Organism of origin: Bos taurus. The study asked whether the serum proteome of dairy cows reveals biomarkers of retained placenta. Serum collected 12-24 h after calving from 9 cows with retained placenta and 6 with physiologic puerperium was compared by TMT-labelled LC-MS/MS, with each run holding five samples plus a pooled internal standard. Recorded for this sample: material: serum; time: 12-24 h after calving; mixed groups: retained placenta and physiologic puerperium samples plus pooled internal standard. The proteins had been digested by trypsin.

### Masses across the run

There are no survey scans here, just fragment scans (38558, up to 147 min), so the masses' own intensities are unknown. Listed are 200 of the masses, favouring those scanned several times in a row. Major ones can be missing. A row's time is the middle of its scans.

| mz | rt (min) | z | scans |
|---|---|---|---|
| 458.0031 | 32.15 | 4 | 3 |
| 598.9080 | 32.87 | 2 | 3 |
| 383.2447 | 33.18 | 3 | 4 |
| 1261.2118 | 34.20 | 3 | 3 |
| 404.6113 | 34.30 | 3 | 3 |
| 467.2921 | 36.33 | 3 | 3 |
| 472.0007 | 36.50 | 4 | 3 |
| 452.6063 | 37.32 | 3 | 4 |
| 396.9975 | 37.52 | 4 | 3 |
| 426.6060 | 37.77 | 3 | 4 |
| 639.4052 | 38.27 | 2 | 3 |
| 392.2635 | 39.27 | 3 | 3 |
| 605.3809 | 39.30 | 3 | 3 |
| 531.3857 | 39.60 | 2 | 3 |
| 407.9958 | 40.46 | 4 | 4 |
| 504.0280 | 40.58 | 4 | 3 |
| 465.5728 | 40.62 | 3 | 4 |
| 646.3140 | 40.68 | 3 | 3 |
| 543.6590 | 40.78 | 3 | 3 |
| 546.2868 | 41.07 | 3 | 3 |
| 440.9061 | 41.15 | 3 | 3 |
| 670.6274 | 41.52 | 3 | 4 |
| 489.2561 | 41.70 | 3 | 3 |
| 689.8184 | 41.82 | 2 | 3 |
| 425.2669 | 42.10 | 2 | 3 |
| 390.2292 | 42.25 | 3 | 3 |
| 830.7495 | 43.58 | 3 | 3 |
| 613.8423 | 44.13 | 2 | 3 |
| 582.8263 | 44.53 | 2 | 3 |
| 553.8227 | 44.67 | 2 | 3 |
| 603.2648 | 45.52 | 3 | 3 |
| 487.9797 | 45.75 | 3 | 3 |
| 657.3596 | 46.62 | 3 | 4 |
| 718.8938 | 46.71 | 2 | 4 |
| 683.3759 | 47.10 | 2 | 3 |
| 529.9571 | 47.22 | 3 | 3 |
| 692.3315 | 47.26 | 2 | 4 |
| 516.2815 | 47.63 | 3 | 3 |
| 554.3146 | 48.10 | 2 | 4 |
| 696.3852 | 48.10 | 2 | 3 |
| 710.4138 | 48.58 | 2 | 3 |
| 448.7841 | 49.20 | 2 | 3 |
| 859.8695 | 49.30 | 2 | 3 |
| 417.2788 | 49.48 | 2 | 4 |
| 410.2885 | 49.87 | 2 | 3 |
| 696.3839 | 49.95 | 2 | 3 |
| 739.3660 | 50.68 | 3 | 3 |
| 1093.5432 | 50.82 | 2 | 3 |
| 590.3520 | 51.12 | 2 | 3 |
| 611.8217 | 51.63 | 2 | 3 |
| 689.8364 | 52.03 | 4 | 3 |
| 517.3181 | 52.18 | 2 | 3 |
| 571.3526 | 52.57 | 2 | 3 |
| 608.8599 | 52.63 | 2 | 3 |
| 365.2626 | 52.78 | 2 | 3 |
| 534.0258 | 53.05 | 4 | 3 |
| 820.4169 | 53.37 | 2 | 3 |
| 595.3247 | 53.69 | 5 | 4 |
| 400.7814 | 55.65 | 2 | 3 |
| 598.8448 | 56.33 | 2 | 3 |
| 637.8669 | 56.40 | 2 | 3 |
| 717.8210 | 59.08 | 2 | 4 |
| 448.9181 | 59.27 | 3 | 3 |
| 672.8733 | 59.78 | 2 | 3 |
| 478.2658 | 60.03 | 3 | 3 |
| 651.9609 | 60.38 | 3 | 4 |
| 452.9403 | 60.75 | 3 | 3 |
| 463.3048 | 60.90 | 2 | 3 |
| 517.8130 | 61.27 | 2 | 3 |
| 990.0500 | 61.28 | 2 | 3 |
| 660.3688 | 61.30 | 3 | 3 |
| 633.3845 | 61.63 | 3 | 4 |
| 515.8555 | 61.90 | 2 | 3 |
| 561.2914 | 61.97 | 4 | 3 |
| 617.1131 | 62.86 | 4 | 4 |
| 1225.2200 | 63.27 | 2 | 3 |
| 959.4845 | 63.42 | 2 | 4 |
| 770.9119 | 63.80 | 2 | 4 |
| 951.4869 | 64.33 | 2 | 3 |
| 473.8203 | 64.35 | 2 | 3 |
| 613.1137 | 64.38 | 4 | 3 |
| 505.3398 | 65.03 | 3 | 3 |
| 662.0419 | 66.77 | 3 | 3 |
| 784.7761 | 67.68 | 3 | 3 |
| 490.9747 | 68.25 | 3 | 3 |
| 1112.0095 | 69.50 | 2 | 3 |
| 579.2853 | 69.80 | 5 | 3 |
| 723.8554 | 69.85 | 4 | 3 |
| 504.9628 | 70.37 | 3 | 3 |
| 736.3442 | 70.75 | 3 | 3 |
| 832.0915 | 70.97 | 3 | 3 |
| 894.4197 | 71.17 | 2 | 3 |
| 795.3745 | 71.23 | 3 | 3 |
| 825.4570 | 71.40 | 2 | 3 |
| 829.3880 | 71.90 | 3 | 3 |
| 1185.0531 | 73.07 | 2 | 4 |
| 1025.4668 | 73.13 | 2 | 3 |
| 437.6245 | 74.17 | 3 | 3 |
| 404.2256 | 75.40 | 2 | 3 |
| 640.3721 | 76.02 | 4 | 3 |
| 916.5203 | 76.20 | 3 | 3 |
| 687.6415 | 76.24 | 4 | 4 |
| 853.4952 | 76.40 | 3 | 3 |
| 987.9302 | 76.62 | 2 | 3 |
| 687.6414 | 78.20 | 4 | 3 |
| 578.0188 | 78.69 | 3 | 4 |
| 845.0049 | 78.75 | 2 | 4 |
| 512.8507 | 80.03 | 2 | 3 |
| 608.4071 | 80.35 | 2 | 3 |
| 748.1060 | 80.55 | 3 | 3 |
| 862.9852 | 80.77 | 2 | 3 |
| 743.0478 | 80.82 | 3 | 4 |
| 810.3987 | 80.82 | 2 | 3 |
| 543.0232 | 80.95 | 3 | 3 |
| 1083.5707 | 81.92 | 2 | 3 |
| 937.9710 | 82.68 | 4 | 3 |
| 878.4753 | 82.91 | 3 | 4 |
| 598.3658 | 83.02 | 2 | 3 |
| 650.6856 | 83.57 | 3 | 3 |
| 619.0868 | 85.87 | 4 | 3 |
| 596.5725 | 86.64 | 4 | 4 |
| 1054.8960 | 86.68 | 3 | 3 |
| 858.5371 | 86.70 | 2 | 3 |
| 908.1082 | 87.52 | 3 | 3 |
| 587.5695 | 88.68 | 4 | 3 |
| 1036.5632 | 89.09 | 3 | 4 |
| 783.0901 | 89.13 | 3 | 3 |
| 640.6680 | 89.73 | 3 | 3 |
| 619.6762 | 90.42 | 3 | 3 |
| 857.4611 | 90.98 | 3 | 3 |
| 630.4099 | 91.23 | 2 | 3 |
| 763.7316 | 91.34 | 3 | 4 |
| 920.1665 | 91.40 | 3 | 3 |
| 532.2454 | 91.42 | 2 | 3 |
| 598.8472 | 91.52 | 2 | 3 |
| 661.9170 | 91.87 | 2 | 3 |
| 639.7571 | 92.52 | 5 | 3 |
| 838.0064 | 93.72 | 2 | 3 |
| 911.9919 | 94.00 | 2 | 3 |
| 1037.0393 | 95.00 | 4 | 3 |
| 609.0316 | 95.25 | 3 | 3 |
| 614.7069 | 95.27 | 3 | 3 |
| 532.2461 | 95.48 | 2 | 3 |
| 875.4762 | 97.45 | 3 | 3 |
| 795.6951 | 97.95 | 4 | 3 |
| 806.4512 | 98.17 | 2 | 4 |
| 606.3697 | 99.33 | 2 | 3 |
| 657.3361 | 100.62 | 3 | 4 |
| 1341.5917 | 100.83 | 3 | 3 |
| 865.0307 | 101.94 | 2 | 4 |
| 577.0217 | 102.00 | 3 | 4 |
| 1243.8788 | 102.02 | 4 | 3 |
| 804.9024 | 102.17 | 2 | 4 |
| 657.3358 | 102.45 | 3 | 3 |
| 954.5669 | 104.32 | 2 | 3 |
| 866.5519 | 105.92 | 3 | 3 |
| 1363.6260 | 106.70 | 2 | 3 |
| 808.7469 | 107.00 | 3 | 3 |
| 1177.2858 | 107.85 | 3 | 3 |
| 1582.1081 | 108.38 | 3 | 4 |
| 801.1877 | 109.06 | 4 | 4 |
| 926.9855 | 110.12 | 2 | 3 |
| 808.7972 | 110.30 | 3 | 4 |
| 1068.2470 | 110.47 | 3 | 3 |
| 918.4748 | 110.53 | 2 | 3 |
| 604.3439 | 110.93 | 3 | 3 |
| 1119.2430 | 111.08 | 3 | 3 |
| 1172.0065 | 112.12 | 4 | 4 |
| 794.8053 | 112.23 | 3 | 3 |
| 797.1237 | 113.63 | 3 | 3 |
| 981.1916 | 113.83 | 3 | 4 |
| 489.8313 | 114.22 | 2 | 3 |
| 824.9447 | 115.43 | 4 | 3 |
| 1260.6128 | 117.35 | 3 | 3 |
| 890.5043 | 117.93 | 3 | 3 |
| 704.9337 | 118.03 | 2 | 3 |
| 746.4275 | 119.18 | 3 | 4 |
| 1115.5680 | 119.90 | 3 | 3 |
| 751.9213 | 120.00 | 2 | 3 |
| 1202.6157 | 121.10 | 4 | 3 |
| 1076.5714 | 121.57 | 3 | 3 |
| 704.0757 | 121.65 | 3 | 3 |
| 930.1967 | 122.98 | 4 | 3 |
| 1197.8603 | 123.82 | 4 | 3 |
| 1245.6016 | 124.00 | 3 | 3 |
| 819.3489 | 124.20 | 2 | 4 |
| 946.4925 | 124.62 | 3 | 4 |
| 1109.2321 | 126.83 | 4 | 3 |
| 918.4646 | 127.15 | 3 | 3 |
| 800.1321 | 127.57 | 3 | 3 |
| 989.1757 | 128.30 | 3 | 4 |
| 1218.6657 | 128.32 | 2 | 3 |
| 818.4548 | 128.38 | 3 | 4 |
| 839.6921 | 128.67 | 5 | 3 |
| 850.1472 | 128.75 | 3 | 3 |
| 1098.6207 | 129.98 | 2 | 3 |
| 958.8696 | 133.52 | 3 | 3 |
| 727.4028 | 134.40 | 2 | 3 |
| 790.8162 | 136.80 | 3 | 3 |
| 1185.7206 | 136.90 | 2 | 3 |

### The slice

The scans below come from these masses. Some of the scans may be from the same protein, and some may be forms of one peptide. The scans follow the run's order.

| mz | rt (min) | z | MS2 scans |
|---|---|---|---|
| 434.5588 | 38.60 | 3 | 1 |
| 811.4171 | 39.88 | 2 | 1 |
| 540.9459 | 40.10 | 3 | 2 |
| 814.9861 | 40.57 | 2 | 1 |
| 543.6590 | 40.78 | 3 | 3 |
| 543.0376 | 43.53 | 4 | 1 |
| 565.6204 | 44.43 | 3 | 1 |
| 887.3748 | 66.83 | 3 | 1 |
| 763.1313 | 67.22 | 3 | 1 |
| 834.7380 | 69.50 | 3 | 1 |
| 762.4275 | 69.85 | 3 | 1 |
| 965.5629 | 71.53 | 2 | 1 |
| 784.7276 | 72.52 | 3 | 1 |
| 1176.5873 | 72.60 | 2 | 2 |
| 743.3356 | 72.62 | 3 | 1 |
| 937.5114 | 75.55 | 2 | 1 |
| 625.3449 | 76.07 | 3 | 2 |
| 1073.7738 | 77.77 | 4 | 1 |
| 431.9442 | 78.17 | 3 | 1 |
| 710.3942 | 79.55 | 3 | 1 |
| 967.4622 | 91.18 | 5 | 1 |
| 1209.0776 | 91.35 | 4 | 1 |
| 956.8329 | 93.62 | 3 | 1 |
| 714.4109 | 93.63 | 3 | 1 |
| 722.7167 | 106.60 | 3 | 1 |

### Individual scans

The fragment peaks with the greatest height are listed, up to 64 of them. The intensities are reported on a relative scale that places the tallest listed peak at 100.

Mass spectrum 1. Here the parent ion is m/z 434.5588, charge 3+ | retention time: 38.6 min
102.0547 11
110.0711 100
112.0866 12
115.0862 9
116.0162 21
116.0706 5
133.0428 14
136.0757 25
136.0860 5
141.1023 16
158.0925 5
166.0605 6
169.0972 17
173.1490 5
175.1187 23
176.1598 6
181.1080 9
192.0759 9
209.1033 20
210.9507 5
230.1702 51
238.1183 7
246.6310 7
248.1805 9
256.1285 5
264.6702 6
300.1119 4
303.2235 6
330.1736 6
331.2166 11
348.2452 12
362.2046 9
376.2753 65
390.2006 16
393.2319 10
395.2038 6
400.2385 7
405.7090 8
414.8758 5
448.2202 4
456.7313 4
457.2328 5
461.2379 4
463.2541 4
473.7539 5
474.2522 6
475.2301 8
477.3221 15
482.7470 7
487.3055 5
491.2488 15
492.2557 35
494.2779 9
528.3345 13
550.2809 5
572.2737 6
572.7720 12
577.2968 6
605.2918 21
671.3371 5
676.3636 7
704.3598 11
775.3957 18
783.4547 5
Assignments: immonium R-NH3 at 112.0866; immonium C(cam) at 133.0428; immonium Y at 136.0757; y1-NH3+ at 158.0925; y1+ at 175.1187; whole tag at 230.1702; y4-NH3++ at 238.1183; y4++ at 246.6310; b1+ at 393.2319; y3+ at 395.2038; b4++ at 405.7090; y4-NH3+ at 475.2301; b6++ at 482.7470; y4+ at 492.2557; b2+ at 494.2779
Top candidate: [+229.1629]-YTC[+57.0215]RPGYR (high)
From: C4b-binding protein alpha chain (C4BPA, Q28065)

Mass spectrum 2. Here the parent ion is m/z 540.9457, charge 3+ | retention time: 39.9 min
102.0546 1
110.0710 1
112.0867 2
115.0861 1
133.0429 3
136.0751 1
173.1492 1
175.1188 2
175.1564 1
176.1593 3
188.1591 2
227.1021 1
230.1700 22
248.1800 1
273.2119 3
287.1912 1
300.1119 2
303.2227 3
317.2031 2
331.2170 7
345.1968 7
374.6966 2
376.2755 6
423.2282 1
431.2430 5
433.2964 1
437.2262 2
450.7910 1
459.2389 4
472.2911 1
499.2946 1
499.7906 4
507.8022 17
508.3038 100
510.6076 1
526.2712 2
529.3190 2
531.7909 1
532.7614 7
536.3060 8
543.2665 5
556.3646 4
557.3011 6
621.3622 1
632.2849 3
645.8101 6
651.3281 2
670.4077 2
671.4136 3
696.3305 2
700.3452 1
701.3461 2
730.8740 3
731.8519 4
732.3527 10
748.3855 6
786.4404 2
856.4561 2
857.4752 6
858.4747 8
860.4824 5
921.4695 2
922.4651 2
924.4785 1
Assignments: immonium E at 102.0546; immonium R-NH3 at 112.0867; immonium C(cam) at 133.0429; whole tag at 230.1700; a1+ at 303.2227; b1+ at 331.2170; y4++ at 374.6966; y1+ at 376.2755; b5++ at 437.2262; a3+ at 529.3190; y6++ at 532.7614; y2+ at 536.3060; b7++ at 543.2665; y8++ at 645.8101; y3+ at 651.3281; y4+ at 748.3855
Top candidate: [+229.1629]-TPEC[+57.0215]RPDC[+57.0215]K[+229.1629] (high)
From: C4b-binding protein alpha chain (C4BPA, Q28065)

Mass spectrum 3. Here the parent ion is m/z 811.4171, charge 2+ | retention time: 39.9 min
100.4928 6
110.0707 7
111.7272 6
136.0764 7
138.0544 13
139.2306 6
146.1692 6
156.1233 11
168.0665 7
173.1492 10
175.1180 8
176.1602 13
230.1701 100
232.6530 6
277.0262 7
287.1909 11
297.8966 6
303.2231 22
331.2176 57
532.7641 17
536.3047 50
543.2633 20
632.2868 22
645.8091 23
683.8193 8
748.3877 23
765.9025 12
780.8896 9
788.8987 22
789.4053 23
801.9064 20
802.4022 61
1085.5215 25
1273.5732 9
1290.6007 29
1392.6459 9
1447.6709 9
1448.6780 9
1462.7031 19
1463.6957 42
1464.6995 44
Assignments: whole tag at 230.1701; a1+ at 303.2231; b1+ at 331.2176; y6++ at 532.7641; y2+ at 536.3047; b7++ at 543.2633; y8++ at 645.8091; y4+ at 748.3877; precursor-H2O++ at 801.9064; precursor-NH3++ at 802.4022; b7+ at 1085.5215; y8-NH3+ at 1273.5732; y8+ at 1290.6007
Top candidate: [+229.1629]-TPEC[+57.0215]RPDC[+57.0215]K[+229.1629] isolated at M+1 (fairly high)
From: C4b-binding protein alpha chain (C4BPA, Q28065)

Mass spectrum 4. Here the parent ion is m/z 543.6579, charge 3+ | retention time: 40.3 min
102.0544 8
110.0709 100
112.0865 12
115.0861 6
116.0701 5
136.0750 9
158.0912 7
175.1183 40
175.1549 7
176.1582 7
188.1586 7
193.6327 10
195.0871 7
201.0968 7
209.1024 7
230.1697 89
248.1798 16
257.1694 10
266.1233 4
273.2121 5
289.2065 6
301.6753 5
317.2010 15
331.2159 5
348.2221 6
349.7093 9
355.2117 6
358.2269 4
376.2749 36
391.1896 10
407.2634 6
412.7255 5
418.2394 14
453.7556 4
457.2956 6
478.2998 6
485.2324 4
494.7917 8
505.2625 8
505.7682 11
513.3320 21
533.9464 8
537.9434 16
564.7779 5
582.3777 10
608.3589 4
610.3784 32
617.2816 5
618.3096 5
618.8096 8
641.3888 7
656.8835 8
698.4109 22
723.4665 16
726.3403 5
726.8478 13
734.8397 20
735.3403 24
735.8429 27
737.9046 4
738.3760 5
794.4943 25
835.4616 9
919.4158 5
Assignments: immonium H at 110.0709; int. HG at 195.0871; int. AH at 209.1024; whole tag at 230.1697; y2++ at 257.1694; int. QH at 266.1233; a1+ at 289.2065; b1+ at 317.2010; y4++ at 349.7093; y1+ at 376.2749; int. PPVI at 407.2634; y5++ at 418.2394; y6++ at 453.7556; int. PPVIA at 478.2998; b8++ at 494.7917; y2+ at 513.3320; a4+ at 582.3777; y9++ at 608.3589; b4+ at 610.3784; y3+ at 641.3888; y10++ at 656.8835; y4+ at 698.4109; b5+ at 723.4665; b6+ at 794.4943; y5+ at 835.4616
Top candidate: [+229.1629]-SPPVIAHGQHK[+229.1629] (high)
From: C4b-binding protein alpha chain (C4BPA, Q28065)

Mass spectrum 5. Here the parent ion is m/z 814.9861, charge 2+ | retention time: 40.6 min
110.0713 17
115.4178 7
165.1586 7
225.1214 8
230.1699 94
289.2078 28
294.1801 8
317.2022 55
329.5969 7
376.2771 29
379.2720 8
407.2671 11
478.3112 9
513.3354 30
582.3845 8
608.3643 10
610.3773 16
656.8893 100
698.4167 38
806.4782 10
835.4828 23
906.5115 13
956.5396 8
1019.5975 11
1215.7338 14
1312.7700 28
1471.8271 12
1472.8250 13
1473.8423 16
Same neutral mass as scan 4, in a different charge state and at about the same time. Shared peaks include scan 4's b1+, b4+, y1+, y2+, y4+, y9++ and y10++.
Assignments: immonium H at 110.0713; whole tag at 230.1699; a1+ at 289.2078; int. PPV at 294.1801; b1+ at 317.2022; y1+ at 376.2771; int. PPVI at 407.2671; y2+ at 513.3354; a4+ at 582.3845; y9++ at 608.3643; b4+ at 610.3773; y10++ at 656.8893; y4+ at 698.4167; precursor-NH3++ at 806.4782; y5+ at 835.4828; y6+ at 906.5115; y7+ at 1019.5975; y10+ at 1312.7700
Top candidate: [+229.1629]-SPPVIAHGQHK[+229.1629] (high)
From: C4b-binding protein alpha chain (C4BPA, Q28065)

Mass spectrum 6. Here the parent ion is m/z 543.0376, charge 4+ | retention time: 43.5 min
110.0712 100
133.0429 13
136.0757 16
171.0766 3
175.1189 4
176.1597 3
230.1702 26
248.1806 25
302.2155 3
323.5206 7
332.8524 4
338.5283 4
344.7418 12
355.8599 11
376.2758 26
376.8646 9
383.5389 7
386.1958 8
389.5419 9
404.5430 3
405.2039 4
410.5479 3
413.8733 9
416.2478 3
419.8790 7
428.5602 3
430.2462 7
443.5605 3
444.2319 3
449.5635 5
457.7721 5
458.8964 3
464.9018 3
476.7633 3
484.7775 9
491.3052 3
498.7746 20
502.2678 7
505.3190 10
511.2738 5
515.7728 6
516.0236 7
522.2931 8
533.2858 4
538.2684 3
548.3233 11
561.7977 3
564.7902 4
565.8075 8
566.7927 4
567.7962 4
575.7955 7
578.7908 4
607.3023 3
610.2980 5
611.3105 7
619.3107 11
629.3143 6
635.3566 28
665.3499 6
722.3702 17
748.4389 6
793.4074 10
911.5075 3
Assignments: immonium H at 110.0712; immonium C(cam) at 133.0429; immonium Y at 136.0757; whole tag at 230.1702; b7+++ at 332.8524; y1+ at 376.2758; b8+++ at 386.1958; b9+++ at 419.8790; b6++ at 430.2462; y2+ at 491.3052; b7++ at 498.7746; y3+ at 548.3233; b8++ at 578.7908; b9++ at 629.3143; y4+ at 635.3566; y5+ at 748.4389; y6+ at 911.5075
Top candidate: [+229.1629]-RPSTSTHC[+57.0215]TYISGDK[+229.1629] isolated at M+1 (high)
From: C4b-binding protein alpha chain (C4BPA, Q28065)

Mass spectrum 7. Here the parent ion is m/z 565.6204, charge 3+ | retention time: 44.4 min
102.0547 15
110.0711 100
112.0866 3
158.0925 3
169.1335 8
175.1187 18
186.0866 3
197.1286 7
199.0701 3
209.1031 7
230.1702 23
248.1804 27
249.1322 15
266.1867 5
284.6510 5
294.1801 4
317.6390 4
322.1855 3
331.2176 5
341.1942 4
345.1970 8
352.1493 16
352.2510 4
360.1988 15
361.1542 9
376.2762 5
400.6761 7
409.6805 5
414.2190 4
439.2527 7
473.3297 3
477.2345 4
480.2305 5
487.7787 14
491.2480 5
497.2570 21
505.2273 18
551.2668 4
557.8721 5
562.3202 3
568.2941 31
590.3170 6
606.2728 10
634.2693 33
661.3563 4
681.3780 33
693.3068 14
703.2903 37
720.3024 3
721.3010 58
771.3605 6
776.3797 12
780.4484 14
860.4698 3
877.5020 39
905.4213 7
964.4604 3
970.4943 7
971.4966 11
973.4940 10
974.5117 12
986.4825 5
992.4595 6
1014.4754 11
Assignments: immonium E at 102.0547; immonium H at 110.0711; immonium R-NH3 at 112.0866; y1-NH3+ at 158.0925; int. PV-CO at 169.1335; y1+ at 175.1187; int. GQ at 186.0866; int. PV at 197.1286; int. AH at 209.1031; whole tag at 230.1702; y4++ at 249.1322; y5++ at 284.6510; int. PPV at 294.1801; int. IAH at 322.1855; y6++ at 341.1942; b1+ at 345.1970; y3+ at 360.1988; y8++ at 439.2527; a2+ at 477.2345; y4-NH3+ at 480.2305; y9++ at 487.7787; y4+ at 497.2570; b2+ at 505.2273; y5-NH3+ at 551.2668; y5+ at 568.2941; a3+ at 606.2728; b3+ at 634.2693; y6+ at 681.3780; a4+ at 693.3068; b4-H2O+ at 703.2903; b4+ at 721.3010; y7+ at 780.4484; y8-NH3+ at 860.4698; y8+ at 877.5020; a7+ at 986.4825; b7+ at 1014.4754
Top candidate: [+229.1629]-DC[+57.0215]ESPPVIAHGQR (high)
From: a variant or close relative of C4b-binding protein alpha chain (C4BPA, Q28065)

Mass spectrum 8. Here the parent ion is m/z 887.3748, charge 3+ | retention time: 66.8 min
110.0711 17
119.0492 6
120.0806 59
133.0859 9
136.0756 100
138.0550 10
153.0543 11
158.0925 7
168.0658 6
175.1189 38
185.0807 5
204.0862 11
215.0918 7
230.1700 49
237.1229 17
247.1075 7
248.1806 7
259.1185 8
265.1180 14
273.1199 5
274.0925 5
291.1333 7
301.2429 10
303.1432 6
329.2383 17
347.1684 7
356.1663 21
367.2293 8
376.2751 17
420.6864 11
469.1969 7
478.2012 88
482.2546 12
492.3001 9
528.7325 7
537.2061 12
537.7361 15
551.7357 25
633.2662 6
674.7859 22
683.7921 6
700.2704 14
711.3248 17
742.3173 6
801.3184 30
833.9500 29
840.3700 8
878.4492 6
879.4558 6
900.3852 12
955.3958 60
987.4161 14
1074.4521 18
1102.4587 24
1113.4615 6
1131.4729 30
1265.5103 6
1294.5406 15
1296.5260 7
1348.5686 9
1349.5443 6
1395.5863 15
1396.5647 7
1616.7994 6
Assignments: immonium H at 110.0711; immonium F at 120.0806; immonium Y at 136.0756; y1-NH3+ at 158.0925; y1+ at 175.1189; whole tag at 230.1700; int. YT-CO at 237.1229; int. YT-H2O at 247.1075; int. YT at 265.1180; y2-NH3+ at 273.1199; b5++ at 356.1663; b1+ at 367.2293; b6++ at 420.6864; b7-H2O++ at 469.1969; b7++ at 478.2012; b2+ at 482.2546; y4+ at 537.2061; y9++ at 537.7361; b8++ at 551.7357; b9++ at 633.2662; b10-H2O++ at 674.7859; b10++ at 683.7921; y5+ at 700.2704; b5+ at 711.3248; y6+ at 801.3184; b6+ at 840.3700; y7+ at 900.3852; b7+ at 955.3958; y8+ at 987.4161; y9+ at 1074.4521; b8+ at 1102.4587; y10-H2O+ at 1113.4615; y10+ at 1131.4729; y11+ at 1294.5406; b10-H2O+ at 1348.5686; b10-NH3+ at 1349.5443; y12+ at 1395.5863
Top candidate: [+229.1629]-HN[+0.9840]GGDEDFYTYGSSVTYSC[+57.0215]DR (high)
From: C4b-binding protein alpha chain (C4BPA, Q28065)

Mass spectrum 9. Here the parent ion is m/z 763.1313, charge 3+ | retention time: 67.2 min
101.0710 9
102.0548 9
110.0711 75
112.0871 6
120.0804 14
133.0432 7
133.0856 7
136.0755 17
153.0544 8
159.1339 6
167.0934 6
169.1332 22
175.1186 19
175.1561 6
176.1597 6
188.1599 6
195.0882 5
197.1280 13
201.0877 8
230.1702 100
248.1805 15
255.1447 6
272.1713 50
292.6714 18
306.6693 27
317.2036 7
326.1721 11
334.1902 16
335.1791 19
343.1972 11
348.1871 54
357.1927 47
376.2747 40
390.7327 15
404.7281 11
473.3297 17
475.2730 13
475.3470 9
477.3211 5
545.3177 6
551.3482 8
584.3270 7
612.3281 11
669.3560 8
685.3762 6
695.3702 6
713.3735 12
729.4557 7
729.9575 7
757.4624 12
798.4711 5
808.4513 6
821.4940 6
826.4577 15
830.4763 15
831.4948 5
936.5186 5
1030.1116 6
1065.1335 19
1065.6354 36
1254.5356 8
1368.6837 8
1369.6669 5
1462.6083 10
Assignments: immonium Q at 101.0710; immonium E at 102.0548; immonium R-NH3 at 112.0871; immonium C(cam) at 133.0432; whole tag at 230.1702; y1+ at 376.2747; y2+ at 475.3470; b5++ at 551.3482; b8++ at 729.4557; b8++ isotope at 729.9575; precursor-NH3+++ at 757.4624; y5+ at 830.4763
Top candidate: [+229.1629]-K[+229.1629]LLQC[+57.0215]LSRPEEVK[+229.1629] (fairly high)
From: C4b-binding protein alpha chain (C4BPA, Q28065)

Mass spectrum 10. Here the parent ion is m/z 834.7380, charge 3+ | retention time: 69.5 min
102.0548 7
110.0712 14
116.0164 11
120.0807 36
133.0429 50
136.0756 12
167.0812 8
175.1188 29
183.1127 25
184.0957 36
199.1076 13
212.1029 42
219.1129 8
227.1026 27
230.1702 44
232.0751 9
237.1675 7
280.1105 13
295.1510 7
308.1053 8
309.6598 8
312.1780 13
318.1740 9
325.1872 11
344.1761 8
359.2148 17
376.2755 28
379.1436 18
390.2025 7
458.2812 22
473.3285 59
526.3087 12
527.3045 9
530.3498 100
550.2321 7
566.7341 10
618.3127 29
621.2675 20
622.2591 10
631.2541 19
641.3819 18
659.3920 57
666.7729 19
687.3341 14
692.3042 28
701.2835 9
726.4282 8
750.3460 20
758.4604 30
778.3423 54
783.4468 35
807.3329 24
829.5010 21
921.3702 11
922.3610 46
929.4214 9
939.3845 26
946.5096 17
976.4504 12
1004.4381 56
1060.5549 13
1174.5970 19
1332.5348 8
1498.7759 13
Assignments: immonium E at 102.0548; immonium H at 110.0712; immonium C(cam) at 133.0429; immonium Y at 136.0756; y1+ at 175.1188; whole tag at 230.1702; y2-NH3+ at 295.1510; y2+ at 312.1780; int. PNL at 325.1872; b1+ at 359.2148; b2+ at 458.2812; y4+ at 526.3087; b3+ at 618.3127; y6+ at 726.4282; a4+ at 750.3460; b4+ at 778.3423; y7+ at 783.4468; y8+ at 946.5096; b6+ at 1004.4381; y9+ at 1060.5549; y10+ at 1174.5970; y13+ at 1498.7759
Top candidate: [+229.1629]-EVC[+57.0215]C[+57.0215]PEPNLNNYGSITLHR (high)
From: C4b-binding protein alpha chain (C4BPA, Q28065)

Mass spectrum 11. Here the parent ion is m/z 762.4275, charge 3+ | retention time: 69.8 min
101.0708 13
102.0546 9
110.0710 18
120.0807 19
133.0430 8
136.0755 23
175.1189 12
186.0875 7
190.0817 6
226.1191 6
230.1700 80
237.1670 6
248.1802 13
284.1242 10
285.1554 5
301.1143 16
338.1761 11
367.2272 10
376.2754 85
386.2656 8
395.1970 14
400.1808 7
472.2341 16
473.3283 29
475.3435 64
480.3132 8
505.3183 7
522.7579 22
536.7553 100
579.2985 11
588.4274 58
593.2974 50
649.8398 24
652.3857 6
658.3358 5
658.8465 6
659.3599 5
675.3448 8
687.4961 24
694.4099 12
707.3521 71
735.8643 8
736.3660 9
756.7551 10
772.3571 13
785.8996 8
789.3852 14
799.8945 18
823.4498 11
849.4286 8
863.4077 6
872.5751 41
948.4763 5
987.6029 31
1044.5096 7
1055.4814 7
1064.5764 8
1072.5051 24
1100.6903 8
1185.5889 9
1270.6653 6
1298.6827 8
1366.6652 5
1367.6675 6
Assignments: immonium Q at 101.0708; immonium E at 102.0546; immonium C(cam) at 133.0430; int. GQ at 186.0875; whole tag at 230.1700; int. PGE at 284.1242; int. GQV at 285.1554; int. N[+0.9840]GQ at 301.1143; b3++ at 338.1761; y1+ at 376.2754; b4++ at 395.1970; int. N[+0.9840]GQV at 400.1808; b6++ at 472.2341; y2+ at 475.3435; b7++ at 536.7553; y3+ at 588.4274; b8++ at 593.2974; b9++ at 649.8398; b3+ at 675.3448; y4+ at 687.4961; b10++ at 707.3521; b11++ at 735.8643; b11++ isotope at 736.3660; precursor-NH3+++ at 756.7551; b4-NH3+ at 772.3571; b4+ at 789.3852; b12++ at 799.8945; b13++ at 849.4286; y6+ at 872.5751; y7+ at 987.6029; a7+ at 1044.5096; b7-NH3+ at 1055.4814; b7+ at 1072.5051; y8+ at 1100.6903; b8+ at 1185.5889; b9+ at 1298.6827
Top candidate: [+229.1629]-RC[+57.0215]ENPGELLN[+0.9840]GQVIVK[+229.1629] (high)
From: C4b-binding protein alpha chain (C4BPA, Q28065)

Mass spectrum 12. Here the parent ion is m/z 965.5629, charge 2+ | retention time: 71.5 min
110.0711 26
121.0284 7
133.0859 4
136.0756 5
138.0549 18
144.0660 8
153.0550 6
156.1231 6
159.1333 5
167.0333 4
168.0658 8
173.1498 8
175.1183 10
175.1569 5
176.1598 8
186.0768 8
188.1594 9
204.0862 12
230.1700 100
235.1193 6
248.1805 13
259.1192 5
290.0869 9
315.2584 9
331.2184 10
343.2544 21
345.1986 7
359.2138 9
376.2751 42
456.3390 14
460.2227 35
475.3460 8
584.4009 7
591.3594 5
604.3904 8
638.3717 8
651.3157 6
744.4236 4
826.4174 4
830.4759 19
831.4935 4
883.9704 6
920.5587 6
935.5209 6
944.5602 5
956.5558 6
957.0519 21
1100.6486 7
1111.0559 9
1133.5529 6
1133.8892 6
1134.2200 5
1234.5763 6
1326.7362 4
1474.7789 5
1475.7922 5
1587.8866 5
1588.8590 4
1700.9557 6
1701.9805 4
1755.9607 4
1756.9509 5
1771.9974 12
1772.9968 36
Relative to scan 9, this peptide measures about 357.26 Da lighter. Shared peaks include scan 9's y1+, y2+ and y5+.
Assignments: whole tag at 230.1700; a1+ at 315.2584; b1+ at 343.2544; y1+ at 376.2751; b2+ at 456.3390; y2+ at 475.3460; b3+ at 584.4009; y3+ at 604.3904; b4+ at 744.4236; y5+ at 830.4759; b6+ at 944.5602; precursor-H2O++ at 956.5558; precursor-NH3++ at 957.0519; b7+ at 1100.6486; b9+ at 1326.7362; y10+ at 1474.7789; y10+ isotope at 1475.7922; y11+ at 1587.8866
Top candidate: [+229.1629]-LLQC[+57.0215]LSRPEEVK[+229.1629] (high)
From: C4b-binding protein alpha chain (C4BPA, Q28065)

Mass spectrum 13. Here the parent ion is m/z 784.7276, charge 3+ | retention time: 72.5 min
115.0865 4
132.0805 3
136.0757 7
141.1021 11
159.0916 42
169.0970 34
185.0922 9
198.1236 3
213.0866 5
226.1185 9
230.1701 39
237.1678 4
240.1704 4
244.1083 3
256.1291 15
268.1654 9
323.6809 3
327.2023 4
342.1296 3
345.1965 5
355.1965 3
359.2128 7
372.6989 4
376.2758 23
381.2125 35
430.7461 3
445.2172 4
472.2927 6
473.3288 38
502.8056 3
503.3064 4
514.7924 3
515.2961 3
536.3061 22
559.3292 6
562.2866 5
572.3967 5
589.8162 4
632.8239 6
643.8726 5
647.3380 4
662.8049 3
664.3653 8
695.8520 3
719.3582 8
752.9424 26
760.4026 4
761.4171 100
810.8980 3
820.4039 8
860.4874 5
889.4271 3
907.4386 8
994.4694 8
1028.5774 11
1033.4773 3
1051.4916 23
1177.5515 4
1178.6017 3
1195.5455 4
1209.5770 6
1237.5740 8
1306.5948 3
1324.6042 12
Assignments: int. PA-CO at 141.1021; immonium W at 159.0916; int. PA at 169.0970; int. SP at 185.0922; int. PQ-CO at 198.1236; int. PQ at 226.1185; whole tag at 230.1701; int. GW at 244.1083; int. SPA at 256.1291; int. PAV at 268.1654; int. SPAV at 355.1965; b1+ at 359.2128; y4-NH3++ at 372.6989; y1+ at 376.2758; y4++ at 381.2125; y5++ at 430.7461; b2+ at 472.2927; y7++ at 514.7924; y7++ isotope at 515.2961; y2+ at 536.3061; b3+ at 559.3292; y3-NH3+ at 647.3380; y3+ at 664.3653; b4+ at 719.3582; y4+ at 761.4171; b5+ at 820.4039; y5+ at 860.4874; b6-H2O+ at 889.4271; b6+ at 907.4386; b7+ at 994.4694; y7+ at 1028.5774; b8-H2O+ at 1033.4773; b8+ at 1051.4916; a9+ at 1209.5770; b9+ at 1237.5740; b10-H2O+ at 1306.5948; b10+ at 1324.6042
Top candidate: [+229.1629]-ELSC[+57.0215]TSSGWSPAVPQC[+57.0215]K[+229.1629] (high)
From: C4b-binding protein alpha chain (C4BPA, Q28065)

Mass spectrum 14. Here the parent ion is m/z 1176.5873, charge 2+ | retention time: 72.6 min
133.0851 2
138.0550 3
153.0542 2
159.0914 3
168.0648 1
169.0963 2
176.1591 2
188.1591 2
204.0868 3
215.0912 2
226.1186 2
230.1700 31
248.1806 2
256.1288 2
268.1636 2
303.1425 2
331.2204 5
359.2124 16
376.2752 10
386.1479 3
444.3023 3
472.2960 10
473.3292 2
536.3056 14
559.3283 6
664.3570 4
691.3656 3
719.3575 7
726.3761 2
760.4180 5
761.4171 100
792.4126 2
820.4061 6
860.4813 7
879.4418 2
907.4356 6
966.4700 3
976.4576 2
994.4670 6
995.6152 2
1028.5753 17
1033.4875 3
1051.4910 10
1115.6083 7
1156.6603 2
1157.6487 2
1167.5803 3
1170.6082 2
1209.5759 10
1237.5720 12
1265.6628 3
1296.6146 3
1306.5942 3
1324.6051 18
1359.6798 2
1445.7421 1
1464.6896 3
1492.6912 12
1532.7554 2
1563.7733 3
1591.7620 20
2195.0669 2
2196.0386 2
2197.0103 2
The same neutral mass as scan 13, in a different charge state and at about the same time. Shared peaks include that scan's b8+, b9+, b10+, y1+, y2+, y4+, y5+ and y7+.
Assignments: immonium W at 159.0914; int. PA at 169.0963; int. PQ at 226.1186; whole tag at 230.1700; int. SPA at 256.1288; int. PAV at 268.1636; a1+ at 331.2204; b1+ at 359.2124; y1+ at 376.2752; int. PQC[+57.0215] at 386.1479; a2+ at 444.3023; b2+ at 472.2960; y2+ at 536.3056; b3+ at 559.3283; a4+ at 691.3656; b4+ at 719.3575; y4+ at 761.4171; a5+ at 792.4126; b5+ at 820.4061; y5+ at 860.4813; a6+ at 879.4418; b6+ at 907.4356; a7+ at 966.4700; b7-H2O+ at 976.4576; b7+ at 994.4670; y7+ at 1028.5753; b8-H2O+ at 1033.4875; b8+ at 1051.4910; y8+ at 1115.6083; precursor-H2O++ at 1167.5803; a9+ at 1209.5759; b9+ at 1237.5720; a10+ at 1296.6146; b10-H2O+ at 1306.5942; b10+ at 1324.6051; y11+ at 1445.7421; a12+ at 1464.6896; b12+ at 1492.6912; a13+ at 1563.7733; b13+ at 1591.7620
Top candidate: [+229.1629]-ELSC[+57.0215]TSSGWSPAVPQC[+57.0215]K[+229.1629] (high)
From: C4b-binding protein alpha chain (C4BPA, Q28065)

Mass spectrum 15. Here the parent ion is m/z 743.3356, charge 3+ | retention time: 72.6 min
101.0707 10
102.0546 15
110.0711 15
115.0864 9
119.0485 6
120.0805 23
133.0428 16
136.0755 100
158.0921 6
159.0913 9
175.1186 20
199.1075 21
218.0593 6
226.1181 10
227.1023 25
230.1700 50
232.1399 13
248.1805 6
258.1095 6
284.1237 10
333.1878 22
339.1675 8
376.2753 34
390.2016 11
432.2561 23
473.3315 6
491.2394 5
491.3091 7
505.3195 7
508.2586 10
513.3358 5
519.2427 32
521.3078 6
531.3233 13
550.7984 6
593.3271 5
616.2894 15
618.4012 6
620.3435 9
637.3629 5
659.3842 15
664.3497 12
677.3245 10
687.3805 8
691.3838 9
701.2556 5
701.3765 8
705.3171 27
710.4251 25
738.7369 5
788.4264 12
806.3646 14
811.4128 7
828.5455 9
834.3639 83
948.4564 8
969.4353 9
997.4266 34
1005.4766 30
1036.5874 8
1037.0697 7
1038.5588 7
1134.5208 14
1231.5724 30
Assignments: immonium Q at 101.0707; immonium E at 102.0546; immonium C(cam) at 133.0428; immonium Y at 136.0755; y1-NH3+ at 158.0921; immonium W at 159.0913; y1+ at 175.1186; int. PE-CO at 199.1075; int. GC[+57.0215] at 218.0593; int. PE at 227.1023; whole tag at 230.1700; y2+ at 232.1399; int. EQ at 258.1095; int. PEG at 284.1237; y3+ at 333.1878; b1+ at 390.2016; y4+ at 432.2561; b2+ at 519.2427; y5+ at 531.3233; y11++ at 616.2894; y6+ at 659.3842; a3+ at 677.3245; int. PEGC[+57.0215]EQ at 701.2556; b3+ at 705.3171; y7+ at 788.4264; a4+ at 806.3646; b4+ at 834.3639; y8+ at 948.4564; a5+ at 969.4353; b5+ at 997.4266; y9+ at 1005.4766; y10+ at 1134.5208; y11+ at 1231.5724
Top candidate: [+229.1629]-C[+57.0215]EWEYPEGC[+57.0215]EQVVTGR (high)
From: C4b-binding protein alpha chain (C4BPA, Q28065)

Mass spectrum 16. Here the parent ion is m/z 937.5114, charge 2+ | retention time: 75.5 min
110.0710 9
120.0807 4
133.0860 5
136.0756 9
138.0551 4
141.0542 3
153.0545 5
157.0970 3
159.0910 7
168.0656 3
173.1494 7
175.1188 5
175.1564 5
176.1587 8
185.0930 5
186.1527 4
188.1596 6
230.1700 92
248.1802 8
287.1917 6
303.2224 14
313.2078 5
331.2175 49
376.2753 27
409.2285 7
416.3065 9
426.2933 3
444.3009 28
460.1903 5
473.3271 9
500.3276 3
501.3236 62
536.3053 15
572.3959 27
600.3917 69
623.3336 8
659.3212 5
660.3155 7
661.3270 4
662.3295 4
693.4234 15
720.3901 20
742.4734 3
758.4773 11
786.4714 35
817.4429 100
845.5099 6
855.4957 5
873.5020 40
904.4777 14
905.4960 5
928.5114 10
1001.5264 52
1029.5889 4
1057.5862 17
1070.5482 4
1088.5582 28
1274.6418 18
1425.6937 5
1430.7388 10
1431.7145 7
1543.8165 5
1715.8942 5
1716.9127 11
Assignments: int. GV at 157.0970; immonium W at 159.0910; int. SP at 185.0930; whole tag at 230.1700; a1+ at 303.2224; b1+ at 331.2175; y1+ at 376.2753; a2+ at 416.3065; b2-H2O+ at 426.2933; b2+ at 444.3009; a3+ at 473.3271; b3+ at 501.3236; y2+ at 536.3053; a4+ at 572.3959; b4+ at 600.3917; y3+ at 623.3336; y4+ at 720.3901; a5+ at 758.4773; b5+ at 786.4714; y5+ at 817.4429; a6+ at 845.5099; b6-H2O+ at 855.4957; b6+ at 873.5020; y6+ at 904.4777; precursor-H2O++ at 928.5114; y7+ at 1001.5264; a8+ at 1029.5889; b8+ at 1057.5862; y8-H2O+ at 1070.5482; y8+ at 1088.5582; y9+ at 1274.6418; y11+ at 1430.7388; y12+ at 1543.8165
Top candidate: [+229.1629]-TIGVWSPSPPSC[+57.0215]K[+229.1629] (fairly high)
From: C4b-binding protein alpha chain (C4BPA, Q28065)

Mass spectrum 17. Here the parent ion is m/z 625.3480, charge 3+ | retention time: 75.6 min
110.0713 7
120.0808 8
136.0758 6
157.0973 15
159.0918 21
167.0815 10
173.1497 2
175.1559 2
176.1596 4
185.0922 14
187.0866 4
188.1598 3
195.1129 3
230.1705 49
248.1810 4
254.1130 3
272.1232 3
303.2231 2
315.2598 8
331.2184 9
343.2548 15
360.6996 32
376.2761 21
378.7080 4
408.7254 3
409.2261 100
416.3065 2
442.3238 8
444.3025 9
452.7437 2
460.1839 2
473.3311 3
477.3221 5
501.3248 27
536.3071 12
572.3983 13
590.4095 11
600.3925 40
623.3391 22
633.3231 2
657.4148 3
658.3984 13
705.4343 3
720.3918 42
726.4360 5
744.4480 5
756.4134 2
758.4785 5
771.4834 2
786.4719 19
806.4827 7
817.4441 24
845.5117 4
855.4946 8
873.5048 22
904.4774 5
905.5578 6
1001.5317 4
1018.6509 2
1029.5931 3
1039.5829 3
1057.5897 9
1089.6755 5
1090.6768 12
Same neutral mass as scan 16, in a different charge state and at about the same time. Recurring here: that scan's b8+, y1+, y2+, y3+, y4+, y5+, y6+ and y7+.
Assignments: int. GV at 157.0973; immonium W at 159.0918; int. SP-H2O at 167.0815; int. SP at 185.0922; int. PP at 195.1129; whole tag at 230.1705; int. SPS-H2O at 254.1130; int. SPS at 272.1232; a1+ at 303.2231; b1+ at 331.2184; y4++ at 360.6996; y1+ at 376.2761; y5++ at 409.2261; a2+ at 416.3065; b2+ at 444.3025; y6++ at 452.7437; a3+ at 473.3311; b3+ at 501.3248; y2+ at 536.3071; a4+ at 572.3983; b4+ at 600.3925; y3+ at 623.3391; y4+ at 720.3918; a5+ at 758.4785; b5+ at 786.4719; y5+ at 817.4441; a6+ at 845.5117; b6-H2O+ at 855.4946; b6+ at 873.5048; y6+ at 904.4774; y7+ at 1001.5317; a8+ at 1029.5931; b8-H2O+ at 1039.5829; b8+ at 1057.5897
Top candidate: [+229.1629]-TIGVWSPSPPSC[+57.0215]K[+229.1629] (high)
From: C4b-binding protein alpha chain (C4BPA, Q28065)
Likely co-fragmented peptide: [+229.1629]-LVTDLTK[+229.1629], 2+, precursor 624.40. Ions: b2+ at 442.3238; y2+ at 477.3221; y3+ at 590.4095; b4+ at 658.3984; y4+ at 705.4343; b5+ at 771.4834; y5+ at 806.4827; y6+ at 905.5578

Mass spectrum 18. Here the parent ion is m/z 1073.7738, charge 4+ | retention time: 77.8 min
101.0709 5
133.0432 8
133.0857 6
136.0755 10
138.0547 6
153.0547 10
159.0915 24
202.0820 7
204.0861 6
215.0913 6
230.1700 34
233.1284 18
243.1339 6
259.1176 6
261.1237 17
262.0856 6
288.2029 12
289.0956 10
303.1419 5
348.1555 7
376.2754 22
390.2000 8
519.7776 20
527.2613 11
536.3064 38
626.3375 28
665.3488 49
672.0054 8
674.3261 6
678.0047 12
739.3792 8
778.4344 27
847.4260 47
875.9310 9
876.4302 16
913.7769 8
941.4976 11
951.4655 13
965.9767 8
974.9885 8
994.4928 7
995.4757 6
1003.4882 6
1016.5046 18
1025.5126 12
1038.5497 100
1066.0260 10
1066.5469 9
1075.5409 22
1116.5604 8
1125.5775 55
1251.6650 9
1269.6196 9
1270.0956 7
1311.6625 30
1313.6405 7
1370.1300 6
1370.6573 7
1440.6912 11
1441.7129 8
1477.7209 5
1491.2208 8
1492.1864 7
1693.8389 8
Assignments: immonium Q at 101.0709; immonium C(cam) at 133.0432; immonium Y at 136.0755; immonium W at 159.0915; int. SN at 202.0820; whole tag at 230.1700; int. PY-CO at 233.1284; int. LE at 243.1339; int. PY at 261.1237; int. TC[+57.0215] at 262.0856; int. C[+57.0215]Q at 289.0956; int. SPY at 348.1555; y1+ at 376.2754; b1+ at 390.2000; y6++ at 519.7776; b2+ at 527.2613; y2+ at 536.3064; b6++ at 626.3375; y3+ at 665.3488; b3+ at 674.3261; b8++ at 739.3792; y4+ at 778.4344; b10++ at 847.4260; b11++ at 875.9310; b11++ isotope at 876.4302; b20+++ at 913.7769; y5+ at 941.4976; b21+++ at 951.4655; b13-H2O++ at 965.9767; b13++ at 974.9885; b22+++ at 994.4928; b14-H2O++ at 1016.5046; b14++ at 1025.5126; y6+ at 1038.5497; b15-H2O++ at 1066.0260; b15-NH3++ at 1066.5469; b16-H2O++ at 1116.5604; y7+ at 1125.5775; b6+ at 1251.6650; b18++ at 1269.6196; y8+ at 1311.6625; b20++ at 1370.1300; y9+ at 1440.6912; b22++ at 1491.2208; b10+ at 1693.8389
Top candidate: [+229.1629]-C[+57.0215]HFGYK[+229.1629]PETDGPTTVTC[+57.0215]QSNLEWSPYIEC[+57.0215]K[+229.1629] (high)
From: C4b-binding protein alpha chain (C4BPA, Q28065)

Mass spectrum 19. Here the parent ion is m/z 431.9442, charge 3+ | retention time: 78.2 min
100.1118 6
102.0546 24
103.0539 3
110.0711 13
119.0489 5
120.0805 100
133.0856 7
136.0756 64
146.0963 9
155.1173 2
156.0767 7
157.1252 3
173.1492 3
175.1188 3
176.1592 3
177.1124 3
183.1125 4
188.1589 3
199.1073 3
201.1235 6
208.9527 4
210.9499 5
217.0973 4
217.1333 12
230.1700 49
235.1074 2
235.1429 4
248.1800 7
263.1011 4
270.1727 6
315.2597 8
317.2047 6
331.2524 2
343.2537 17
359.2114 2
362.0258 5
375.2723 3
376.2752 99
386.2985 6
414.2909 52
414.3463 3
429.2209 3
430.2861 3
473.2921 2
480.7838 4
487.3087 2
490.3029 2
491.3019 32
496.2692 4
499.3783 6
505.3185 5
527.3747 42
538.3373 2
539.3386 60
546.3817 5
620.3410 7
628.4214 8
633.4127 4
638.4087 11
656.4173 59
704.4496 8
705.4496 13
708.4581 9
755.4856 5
Assignments: immonium E at 102.0546; immonium Y at 136.0756; whole tag at 230.1700; y2++ at 270.1727; a1+ at 315.2597; b1+ at 343.2537; y1+ at 376.2752; a2+ at 386.2985; b2+ at 414.2909; a3+ at 499.3783; b3+ at 527.3747; y2+ at 539.3386; a4+ at 628.4214; y3+ at 638.4087; b4+ at 656.4173; b5+ at 755.4856
Top candidate: [+229.1629]-LALEVYK[+229.1629] (high)
From: C4b-binding protein alpha chain (C4BPA, Q28065)

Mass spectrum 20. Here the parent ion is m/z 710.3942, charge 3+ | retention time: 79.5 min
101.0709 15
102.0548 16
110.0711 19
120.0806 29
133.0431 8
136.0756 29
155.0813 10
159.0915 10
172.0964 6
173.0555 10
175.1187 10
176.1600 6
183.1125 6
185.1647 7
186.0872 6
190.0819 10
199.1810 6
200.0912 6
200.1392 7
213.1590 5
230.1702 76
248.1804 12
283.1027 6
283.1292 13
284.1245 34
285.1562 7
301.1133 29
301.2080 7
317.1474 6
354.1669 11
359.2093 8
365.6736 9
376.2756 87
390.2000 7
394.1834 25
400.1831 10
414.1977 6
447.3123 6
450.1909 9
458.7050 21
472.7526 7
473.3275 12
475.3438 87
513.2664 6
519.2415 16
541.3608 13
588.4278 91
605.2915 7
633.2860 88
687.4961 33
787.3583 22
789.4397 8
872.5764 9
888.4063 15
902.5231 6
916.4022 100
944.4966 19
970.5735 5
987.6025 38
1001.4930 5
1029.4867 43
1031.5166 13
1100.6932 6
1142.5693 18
Relative to scan 11, the neutral mass is about 156.10 Da lighter. The peaks in common include scan 11's y1+, y2+, y3+, y4+, y6+, y7+ and y8+. Moved by the same mass: scan 11's b3+ to 519.2415 (b2+ here), b4+ to 633.2860 (b3+ here), b7+ to 916.4022 (b6+ here), b8+ to 1029.4867 (b7+ here), b9+ to 1142.5693 (b8+ here).
Assignments: immonium Q at 101.0709; immonium E at 102.0548; immonium C(cam) at 133.0431; int. PG at 155.0813; int. N[+0.9840]G at 173.0555; int. VI-CO at 185.1647; int. GQ at 186.0872; int. VI at 213.1590; whole tag at 230.1702; int. PGE at 284.1245; int. GQV at 285.1562; int. N[+0.9840]GQ at 301.1133; y1+ at 376.2756; b1+ at 390.2000; int. N[+0.9840]GQV at 400.1831; int. LN[+0.9840]GQ at 414.1977; y2+ at 475.3438; b2+ at 519.2415; y3+ at 588.4278; a3+ at 605.2915; b3+ at 633.2860; y4+ at 687.4961; b5+ at 787.3583; y6+ at 872.5764; a6+ at 888.4063; b6+ at 916.4022; y7-NH3+ at 970.5735; y7+ at 987.6025; a7+ at 1001.4930; b7+ at 1029.4867; y8+ at 1100.6932; b8+ at 1142.5693
Top candidate: [+229.1629]-C[+57.0215]ENPGELLN[+0.9840]GQVIVK[+229.1629] (high)
From: C4b-binding protein alpha chain (C4BPA, Q28065)

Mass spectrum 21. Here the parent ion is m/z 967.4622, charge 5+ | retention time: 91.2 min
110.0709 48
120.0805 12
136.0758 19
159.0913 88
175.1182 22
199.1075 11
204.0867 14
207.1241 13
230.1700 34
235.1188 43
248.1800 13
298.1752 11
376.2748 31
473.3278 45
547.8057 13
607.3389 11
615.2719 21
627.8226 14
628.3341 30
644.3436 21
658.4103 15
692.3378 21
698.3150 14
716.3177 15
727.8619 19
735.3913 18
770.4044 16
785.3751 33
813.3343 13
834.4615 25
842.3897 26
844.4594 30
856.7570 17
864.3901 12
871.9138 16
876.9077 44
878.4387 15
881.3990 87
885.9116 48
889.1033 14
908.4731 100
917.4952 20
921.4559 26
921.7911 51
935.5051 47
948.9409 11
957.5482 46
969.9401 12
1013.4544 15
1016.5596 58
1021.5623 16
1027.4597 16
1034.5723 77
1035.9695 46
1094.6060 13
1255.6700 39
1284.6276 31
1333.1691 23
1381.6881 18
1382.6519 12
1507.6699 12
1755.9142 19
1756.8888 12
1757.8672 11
Assignments: immonium H at 110.0709; immonium W at 159.0913; y1+ at 175.1182; int. PT at 199.1075; int. PH-CO at 207.1241; whole tag at 230.1700; int. PH at 235.1188; b8++ at 547.8057; b9++ at 627.8226; y10++ at 628.3341; b4+ at 644.3436; b10++ at 692.3378; int. PPTC[+57.0215]EL at 698.3150; b11++ at 727.8619; b12++ at 785.3751; b13++ at 842.3897; b6+ at 844.4594; y22+++ at 856.7570; b14-H2O++ at 876.9077; b14++ at 885.9116; y23+++ at 889.1033; y7+ at 908.4731; y24+++ at 921.4559; y24+++ isotope at 921.7911; b7+ at 957.5482; b15-H2O++ at 969.9401; y8+ at 1021.5623; b16-NH3++ at 1027.4597; b16++ at 1035.9695; b8+ at 1094.6060; y10+ at 1255.6700; y22++ at 1284.6276; y23++ at 1333.1691; y24++ at 1381.6881; y15+ at 1755.9142
Top candidate: [+229.1629]-LEGDSLIHC[+57.0215]EADNSWNPPPPTC[+57.0215]ELN[+0.9840]GC[+57.0215]LGLPHIPHALWER isolated at M+1 (fairly high)
From: C4b-binding protein alpha chain (C4BPA, Q28065)

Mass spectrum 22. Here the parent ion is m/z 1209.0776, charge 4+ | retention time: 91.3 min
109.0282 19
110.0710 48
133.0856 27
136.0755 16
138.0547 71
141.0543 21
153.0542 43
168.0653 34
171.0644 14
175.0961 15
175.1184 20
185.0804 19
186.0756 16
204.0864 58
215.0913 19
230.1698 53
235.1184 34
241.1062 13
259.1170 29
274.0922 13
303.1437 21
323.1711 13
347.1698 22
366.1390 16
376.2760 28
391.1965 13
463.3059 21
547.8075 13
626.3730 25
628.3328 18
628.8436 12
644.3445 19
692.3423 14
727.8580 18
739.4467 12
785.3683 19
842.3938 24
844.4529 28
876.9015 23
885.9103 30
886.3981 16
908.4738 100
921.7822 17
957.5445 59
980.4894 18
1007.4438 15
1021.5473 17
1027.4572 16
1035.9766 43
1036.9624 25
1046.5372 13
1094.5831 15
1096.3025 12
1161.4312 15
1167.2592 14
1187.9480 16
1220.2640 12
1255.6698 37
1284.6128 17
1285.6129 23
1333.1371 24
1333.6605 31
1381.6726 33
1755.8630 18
Assignments: immonium H at 110.0710; y1+ at 175.1184; whole tag at 230.1698; int. PH at 235.1184; b8++ at 547.8075; y10++ at 628.3328; b4+ at 644.3445; b10++ at 692.3423; b11++ at 727.8580; b12++ at 785.3683; b13++ at 842.3938; b6+ at 844.4529; b14-H2O++ at 876.9015; b14++ at 885.9103; y7+ at 908.4738; b7+ at 957.5445; y8+ at 1021.5473; b16-NH3++ at 1027.4572; b16++ at 1035.9766; b8+ at 1094.5831; y10+ at 1255.6698; y22++ at 1284.6128; y23++ at 1333.1371; y24++ at 1381.6726
Top candidate: [+229.1629]-LEGDSLIHC[+57.0215]EADNSWNPPPPTC[+57.0215]ELN[+0.9840]GC[+57.0215]LGLPHIPHALWER isolated at M+1 (fairly high)
From: C4b-binding protein alpha chain (C4BPA, Q28065)

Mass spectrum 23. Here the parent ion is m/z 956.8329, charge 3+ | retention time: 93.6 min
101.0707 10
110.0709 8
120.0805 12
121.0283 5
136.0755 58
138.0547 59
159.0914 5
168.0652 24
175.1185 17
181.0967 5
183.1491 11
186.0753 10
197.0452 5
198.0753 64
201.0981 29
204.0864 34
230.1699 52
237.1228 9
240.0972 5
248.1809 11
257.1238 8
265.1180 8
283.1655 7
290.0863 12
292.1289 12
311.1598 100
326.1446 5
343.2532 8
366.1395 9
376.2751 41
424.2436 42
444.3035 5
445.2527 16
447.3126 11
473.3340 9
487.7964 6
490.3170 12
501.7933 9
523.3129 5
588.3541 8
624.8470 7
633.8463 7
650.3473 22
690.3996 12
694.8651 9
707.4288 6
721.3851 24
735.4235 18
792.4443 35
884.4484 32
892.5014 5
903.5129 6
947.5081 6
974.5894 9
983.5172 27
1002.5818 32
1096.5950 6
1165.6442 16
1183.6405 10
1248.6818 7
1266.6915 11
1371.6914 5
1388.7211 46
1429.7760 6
Assignments: immonium Q at 101.0707; immonium F at 120.0805; immonium Y at 136.0755; whole tag at 230.1699; int. SGF at 292.1289; b1+ at 343.2532; y1+ at 376.2751; b2+ at 444.3035; y2+ at 490.3170; b4+ at 588.3541; y3+ at 650.3473; a5+ at 707.4288; y4+ at 721.3851; b5+ at 735.4235; b6+ at 792.4443; y5+ at 884.4484; a8+ at 974.5894; y6+ at 983.5172; b8+ at 1002.5818; y7+ at 1096.5950; b9+ at 1165.6442; y8+ at 1183.6405; b10-H2O+ at 1248.6818; b10+ at 1266.6915
Top candidate: [+229.1629]-ITSGFGPIYTYQQSIVYAC[+57.0215]NK[+229.1629] (fairly high)
From: C4b-binding protein alpha chain (C4BPA, Q28065)

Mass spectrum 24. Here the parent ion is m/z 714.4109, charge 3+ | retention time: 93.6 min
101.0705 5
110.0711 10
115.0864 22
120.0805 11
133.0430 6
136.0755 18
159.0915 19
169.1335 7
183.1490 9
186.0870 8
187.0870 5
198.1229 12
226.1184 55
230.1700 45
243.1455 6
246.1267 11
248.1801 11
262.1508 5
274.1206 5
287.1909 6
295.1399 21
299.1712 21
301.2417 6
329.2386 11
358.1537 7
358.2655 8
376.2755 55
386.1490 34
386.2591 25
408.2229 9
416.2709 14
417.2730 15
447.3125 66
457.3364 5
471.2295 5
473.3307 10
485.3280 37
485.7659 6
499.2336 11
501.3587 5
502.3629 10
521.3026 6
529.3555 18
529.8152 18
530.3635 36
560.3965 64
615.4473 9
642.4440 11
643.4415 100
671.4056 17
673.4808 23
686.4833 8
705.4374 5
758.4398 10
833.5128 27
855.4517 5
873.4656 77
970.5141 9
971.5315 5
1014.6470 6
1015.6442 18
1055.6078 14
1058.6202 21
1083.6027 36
Assignments: immonium Q at 101.0705; immonium C(cam) at 133.0430; immonium W at 159.0915; int. PQ-CO at 198.1229; int. PQ at 226.1184; whole tag at 230.1700; int. WS at 274.1206; b1+ at 287.1909; a2+ at 358.2655; y1+ at 376.2755; int. PQC[+57.0215] at 386.1490; b2+ at 386.2591; y2+ at 447.3125; a3+ at 457.3364; b3+ at 485.3280; int. LPQC[+57.0215] at 499.2336; y7-NH3++ at 521.3026; y7++ at 529.8152; y3+ at 560.3965; b4+ at 671.4056; y4+ at 673.4808; b5+ at 758.4398; y5+ at 833.5128; b6-H2O+ at 855.4517; b6+ at 873.4656; b7+ at 970.5141; a8+ at 1055.6078; y7+ at 1058.6202; b8+ at 1083.6027
Top candidate: [+229.1629]-GVVWSDPLPQC[+57.0215]IIAK[+229.1629] (high)
From: C4b-binding protein alpha chain (C4BPA, Q28065)

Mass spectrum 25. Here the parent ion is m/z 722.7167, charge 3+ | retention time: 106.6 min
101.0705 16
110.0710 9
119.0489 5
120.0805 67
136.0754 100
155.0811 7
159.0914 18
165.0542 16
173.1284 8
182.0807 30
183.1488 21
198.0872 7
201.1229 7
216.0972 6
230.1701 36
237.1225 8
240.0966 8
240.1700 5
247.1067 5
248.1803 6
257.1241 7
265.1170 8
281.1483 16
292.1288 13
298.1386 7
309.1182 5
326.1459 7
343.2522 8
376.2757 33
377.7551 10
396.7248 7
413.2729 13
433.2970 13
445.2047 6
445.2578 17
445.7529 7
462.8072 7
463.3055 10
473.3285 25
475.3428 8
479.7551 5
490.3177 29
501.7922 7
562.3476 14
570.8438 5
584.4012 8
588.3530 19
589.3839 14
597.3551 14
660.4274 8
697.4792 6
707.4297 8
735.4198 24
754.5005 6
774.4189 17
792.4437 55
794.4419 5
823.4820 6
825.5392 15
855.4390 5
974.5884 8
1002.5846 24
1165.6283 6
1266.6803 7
Relative to scan 23, the neutral mass is about 702.35 Da lighter. Recurring here: that scan's b1+, b4+, b5+, b6+, b8+, b9+ and b10+.
Assignments: immonium Q at 101.0705; immonium F at 120.0805; immonium Y at 136.0754; y1+ at 182.0807; whole tag at 230.1701; y2+ at 281.1483; int. SGF at 292.1288; b1+ at 343.2522; b4+ at 588.3530; a5+ at 707.4297; b5+ at 735.4198; b6+ at 792.4437; a8+ at 974.5884; b8+ at 1002.5846; b9+ at 1165.6283; b10+ at 1266.6803
Top candidate: [+229.1629]-ITSGFGPIYTYQQSIVY (high)
From: C4b-binding protein alpha chain (C4BPA, Q28065)

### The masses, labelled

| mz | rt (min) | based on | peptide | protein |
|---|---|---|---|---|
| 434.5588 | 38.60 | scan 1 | [+229.1629]-YTC[+57.0215]RPGYR | C4BPA |
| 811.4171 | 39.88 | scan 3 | [+229.1629]-TPEC[+57.0215]RPDC[+57.0215]K[+229.1629] isolated at M+1 | C4BPA |
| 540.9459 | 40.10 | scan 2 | [+229.1629]-TPEC[+57.0215]RPDC[+57.0215]K[+229.1629] | C4BPA |
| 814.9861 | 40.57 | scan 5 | [+229.1629]-SPPVIAHGQHK[+229.1629] | C4BPA |
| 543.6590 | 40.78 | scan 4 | [+229.1629]-SPPVIAHGQHK[+229.1629] | C4BPA |
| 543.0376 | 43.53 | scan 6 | [+229.1629]-RPSTSTHC[+57.0215]TYISGDK[+229.1629] isolated at M+1 | C4BPA |
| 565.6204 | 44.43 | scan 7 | [+229.1629]-DC[+57.0215]ESPPVIAHGQR | a variant or close relative of C4BPA |
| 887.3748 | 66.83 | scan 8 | [+229.1629]-HN[+0.9840]GGDEDFYTYGSSVTYSC[+57.0215]DR | C4BPA |
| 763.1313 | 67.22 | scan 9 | [+229.1629]-K[+229.1629]LLQC[+57.0215]LSRPEEVK[+229.1629] | C4BPA |
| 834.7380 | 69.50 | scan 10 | [+229.1629]-EVC[+57.0215]C[+57.0215]PEPNLNNYGSITLHR | C4BPA |
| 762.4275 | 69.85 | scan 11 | [+229.1629]-RC[+57.0215]ENPGELLN[+0.9840]GQVIVK[+229.1629] | C4BPA |
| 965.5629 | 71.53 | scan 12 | [+229.1629]-LLQC[+57.0215]LSRPEEVK[+229.1629] | C4BPA |
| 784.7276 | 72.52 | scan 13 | [+229.1629]-ELSC[+57.0215]TSSGWSPAVPQC[+57.0215]K[+229.1629] | C4BPA |
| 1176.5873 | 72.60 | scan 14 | [+229.1629]-ELSC[+57.0215]TSSGWSPAVPQC[+57.0215]K[+229.1629] | C4BPA |
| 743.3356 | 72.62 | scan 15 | [+229.1629]-C[+57.0215]EWEYPEGC[+57.0215]EQVVTGR | C4BPA |
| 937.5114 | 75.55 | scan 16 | [+229.1629]-TIGVWSPSPPSC[+57.0215]K[+229.1629] | C4BPA |
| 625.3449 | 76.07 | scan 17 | [+229.1629]-TIGVWSPSPPSC[+57.0215]K[+229.1629] | C4BPA |
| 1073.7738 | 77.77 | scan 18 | [+229.1629]-C[+57.0215]HFGYK[+229.1629]PETDGPTTVTC[+57.0215]QSNLEWSPYIEC[+57.0215]K[+229.1629] | C4BPA |
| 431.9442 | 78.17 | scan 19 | [+229.1629]-LALEVYK[+229.1629] | C4BPA |
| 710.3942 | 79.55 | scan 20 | [+229.1629]-C[+57.0215]ENPGELLN[+0.9840]GQVIVK[+229.1629] | C4BPA |
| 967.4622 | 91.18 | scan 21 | [+229.1629]-LEGDSLIHC[+57.0215]EADNSWNPPPPTC[+57.0215]ELN[+0.9840]GC[+57.0215]LGLPHIPHALWER isolated at M+1 | C4BPA |
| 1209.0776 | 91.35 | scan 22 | [+229.1629]-LEGDSLIHC[+57.0215]EADNSWNPPPPTC[+57.0215]ELN[+0.9840]GC[+57.0215]LGLPHIPHALWER isolated at M+1 | C4BPA |
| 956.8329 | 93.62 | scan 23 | [+229.1629]-ITSGFGPIYTYQQSIVYAC[+57.0215]NK[+229.1629] | C4BPA |
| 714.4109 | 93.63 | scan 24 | [+229.1629]-GVVWSDPLPQC[+57.0215]IIAK[+229.1629] | C4BPA |
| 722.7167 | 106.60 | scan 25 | [+229.1629]-ITSGFGPIYTYQQSIVY | C4BPA |

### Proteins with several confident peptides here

- Scans 1, 2, 3, 4, 5, 6, 7, 8, 9, 10, 11, 12, 13, 14, 15, 16, 17, 18, 19, 20, 21, 22, 23, 24 and 25: 20 peptides of C4b-binding protein alpha chain (C4BPA, Q28065) or of its close relatives.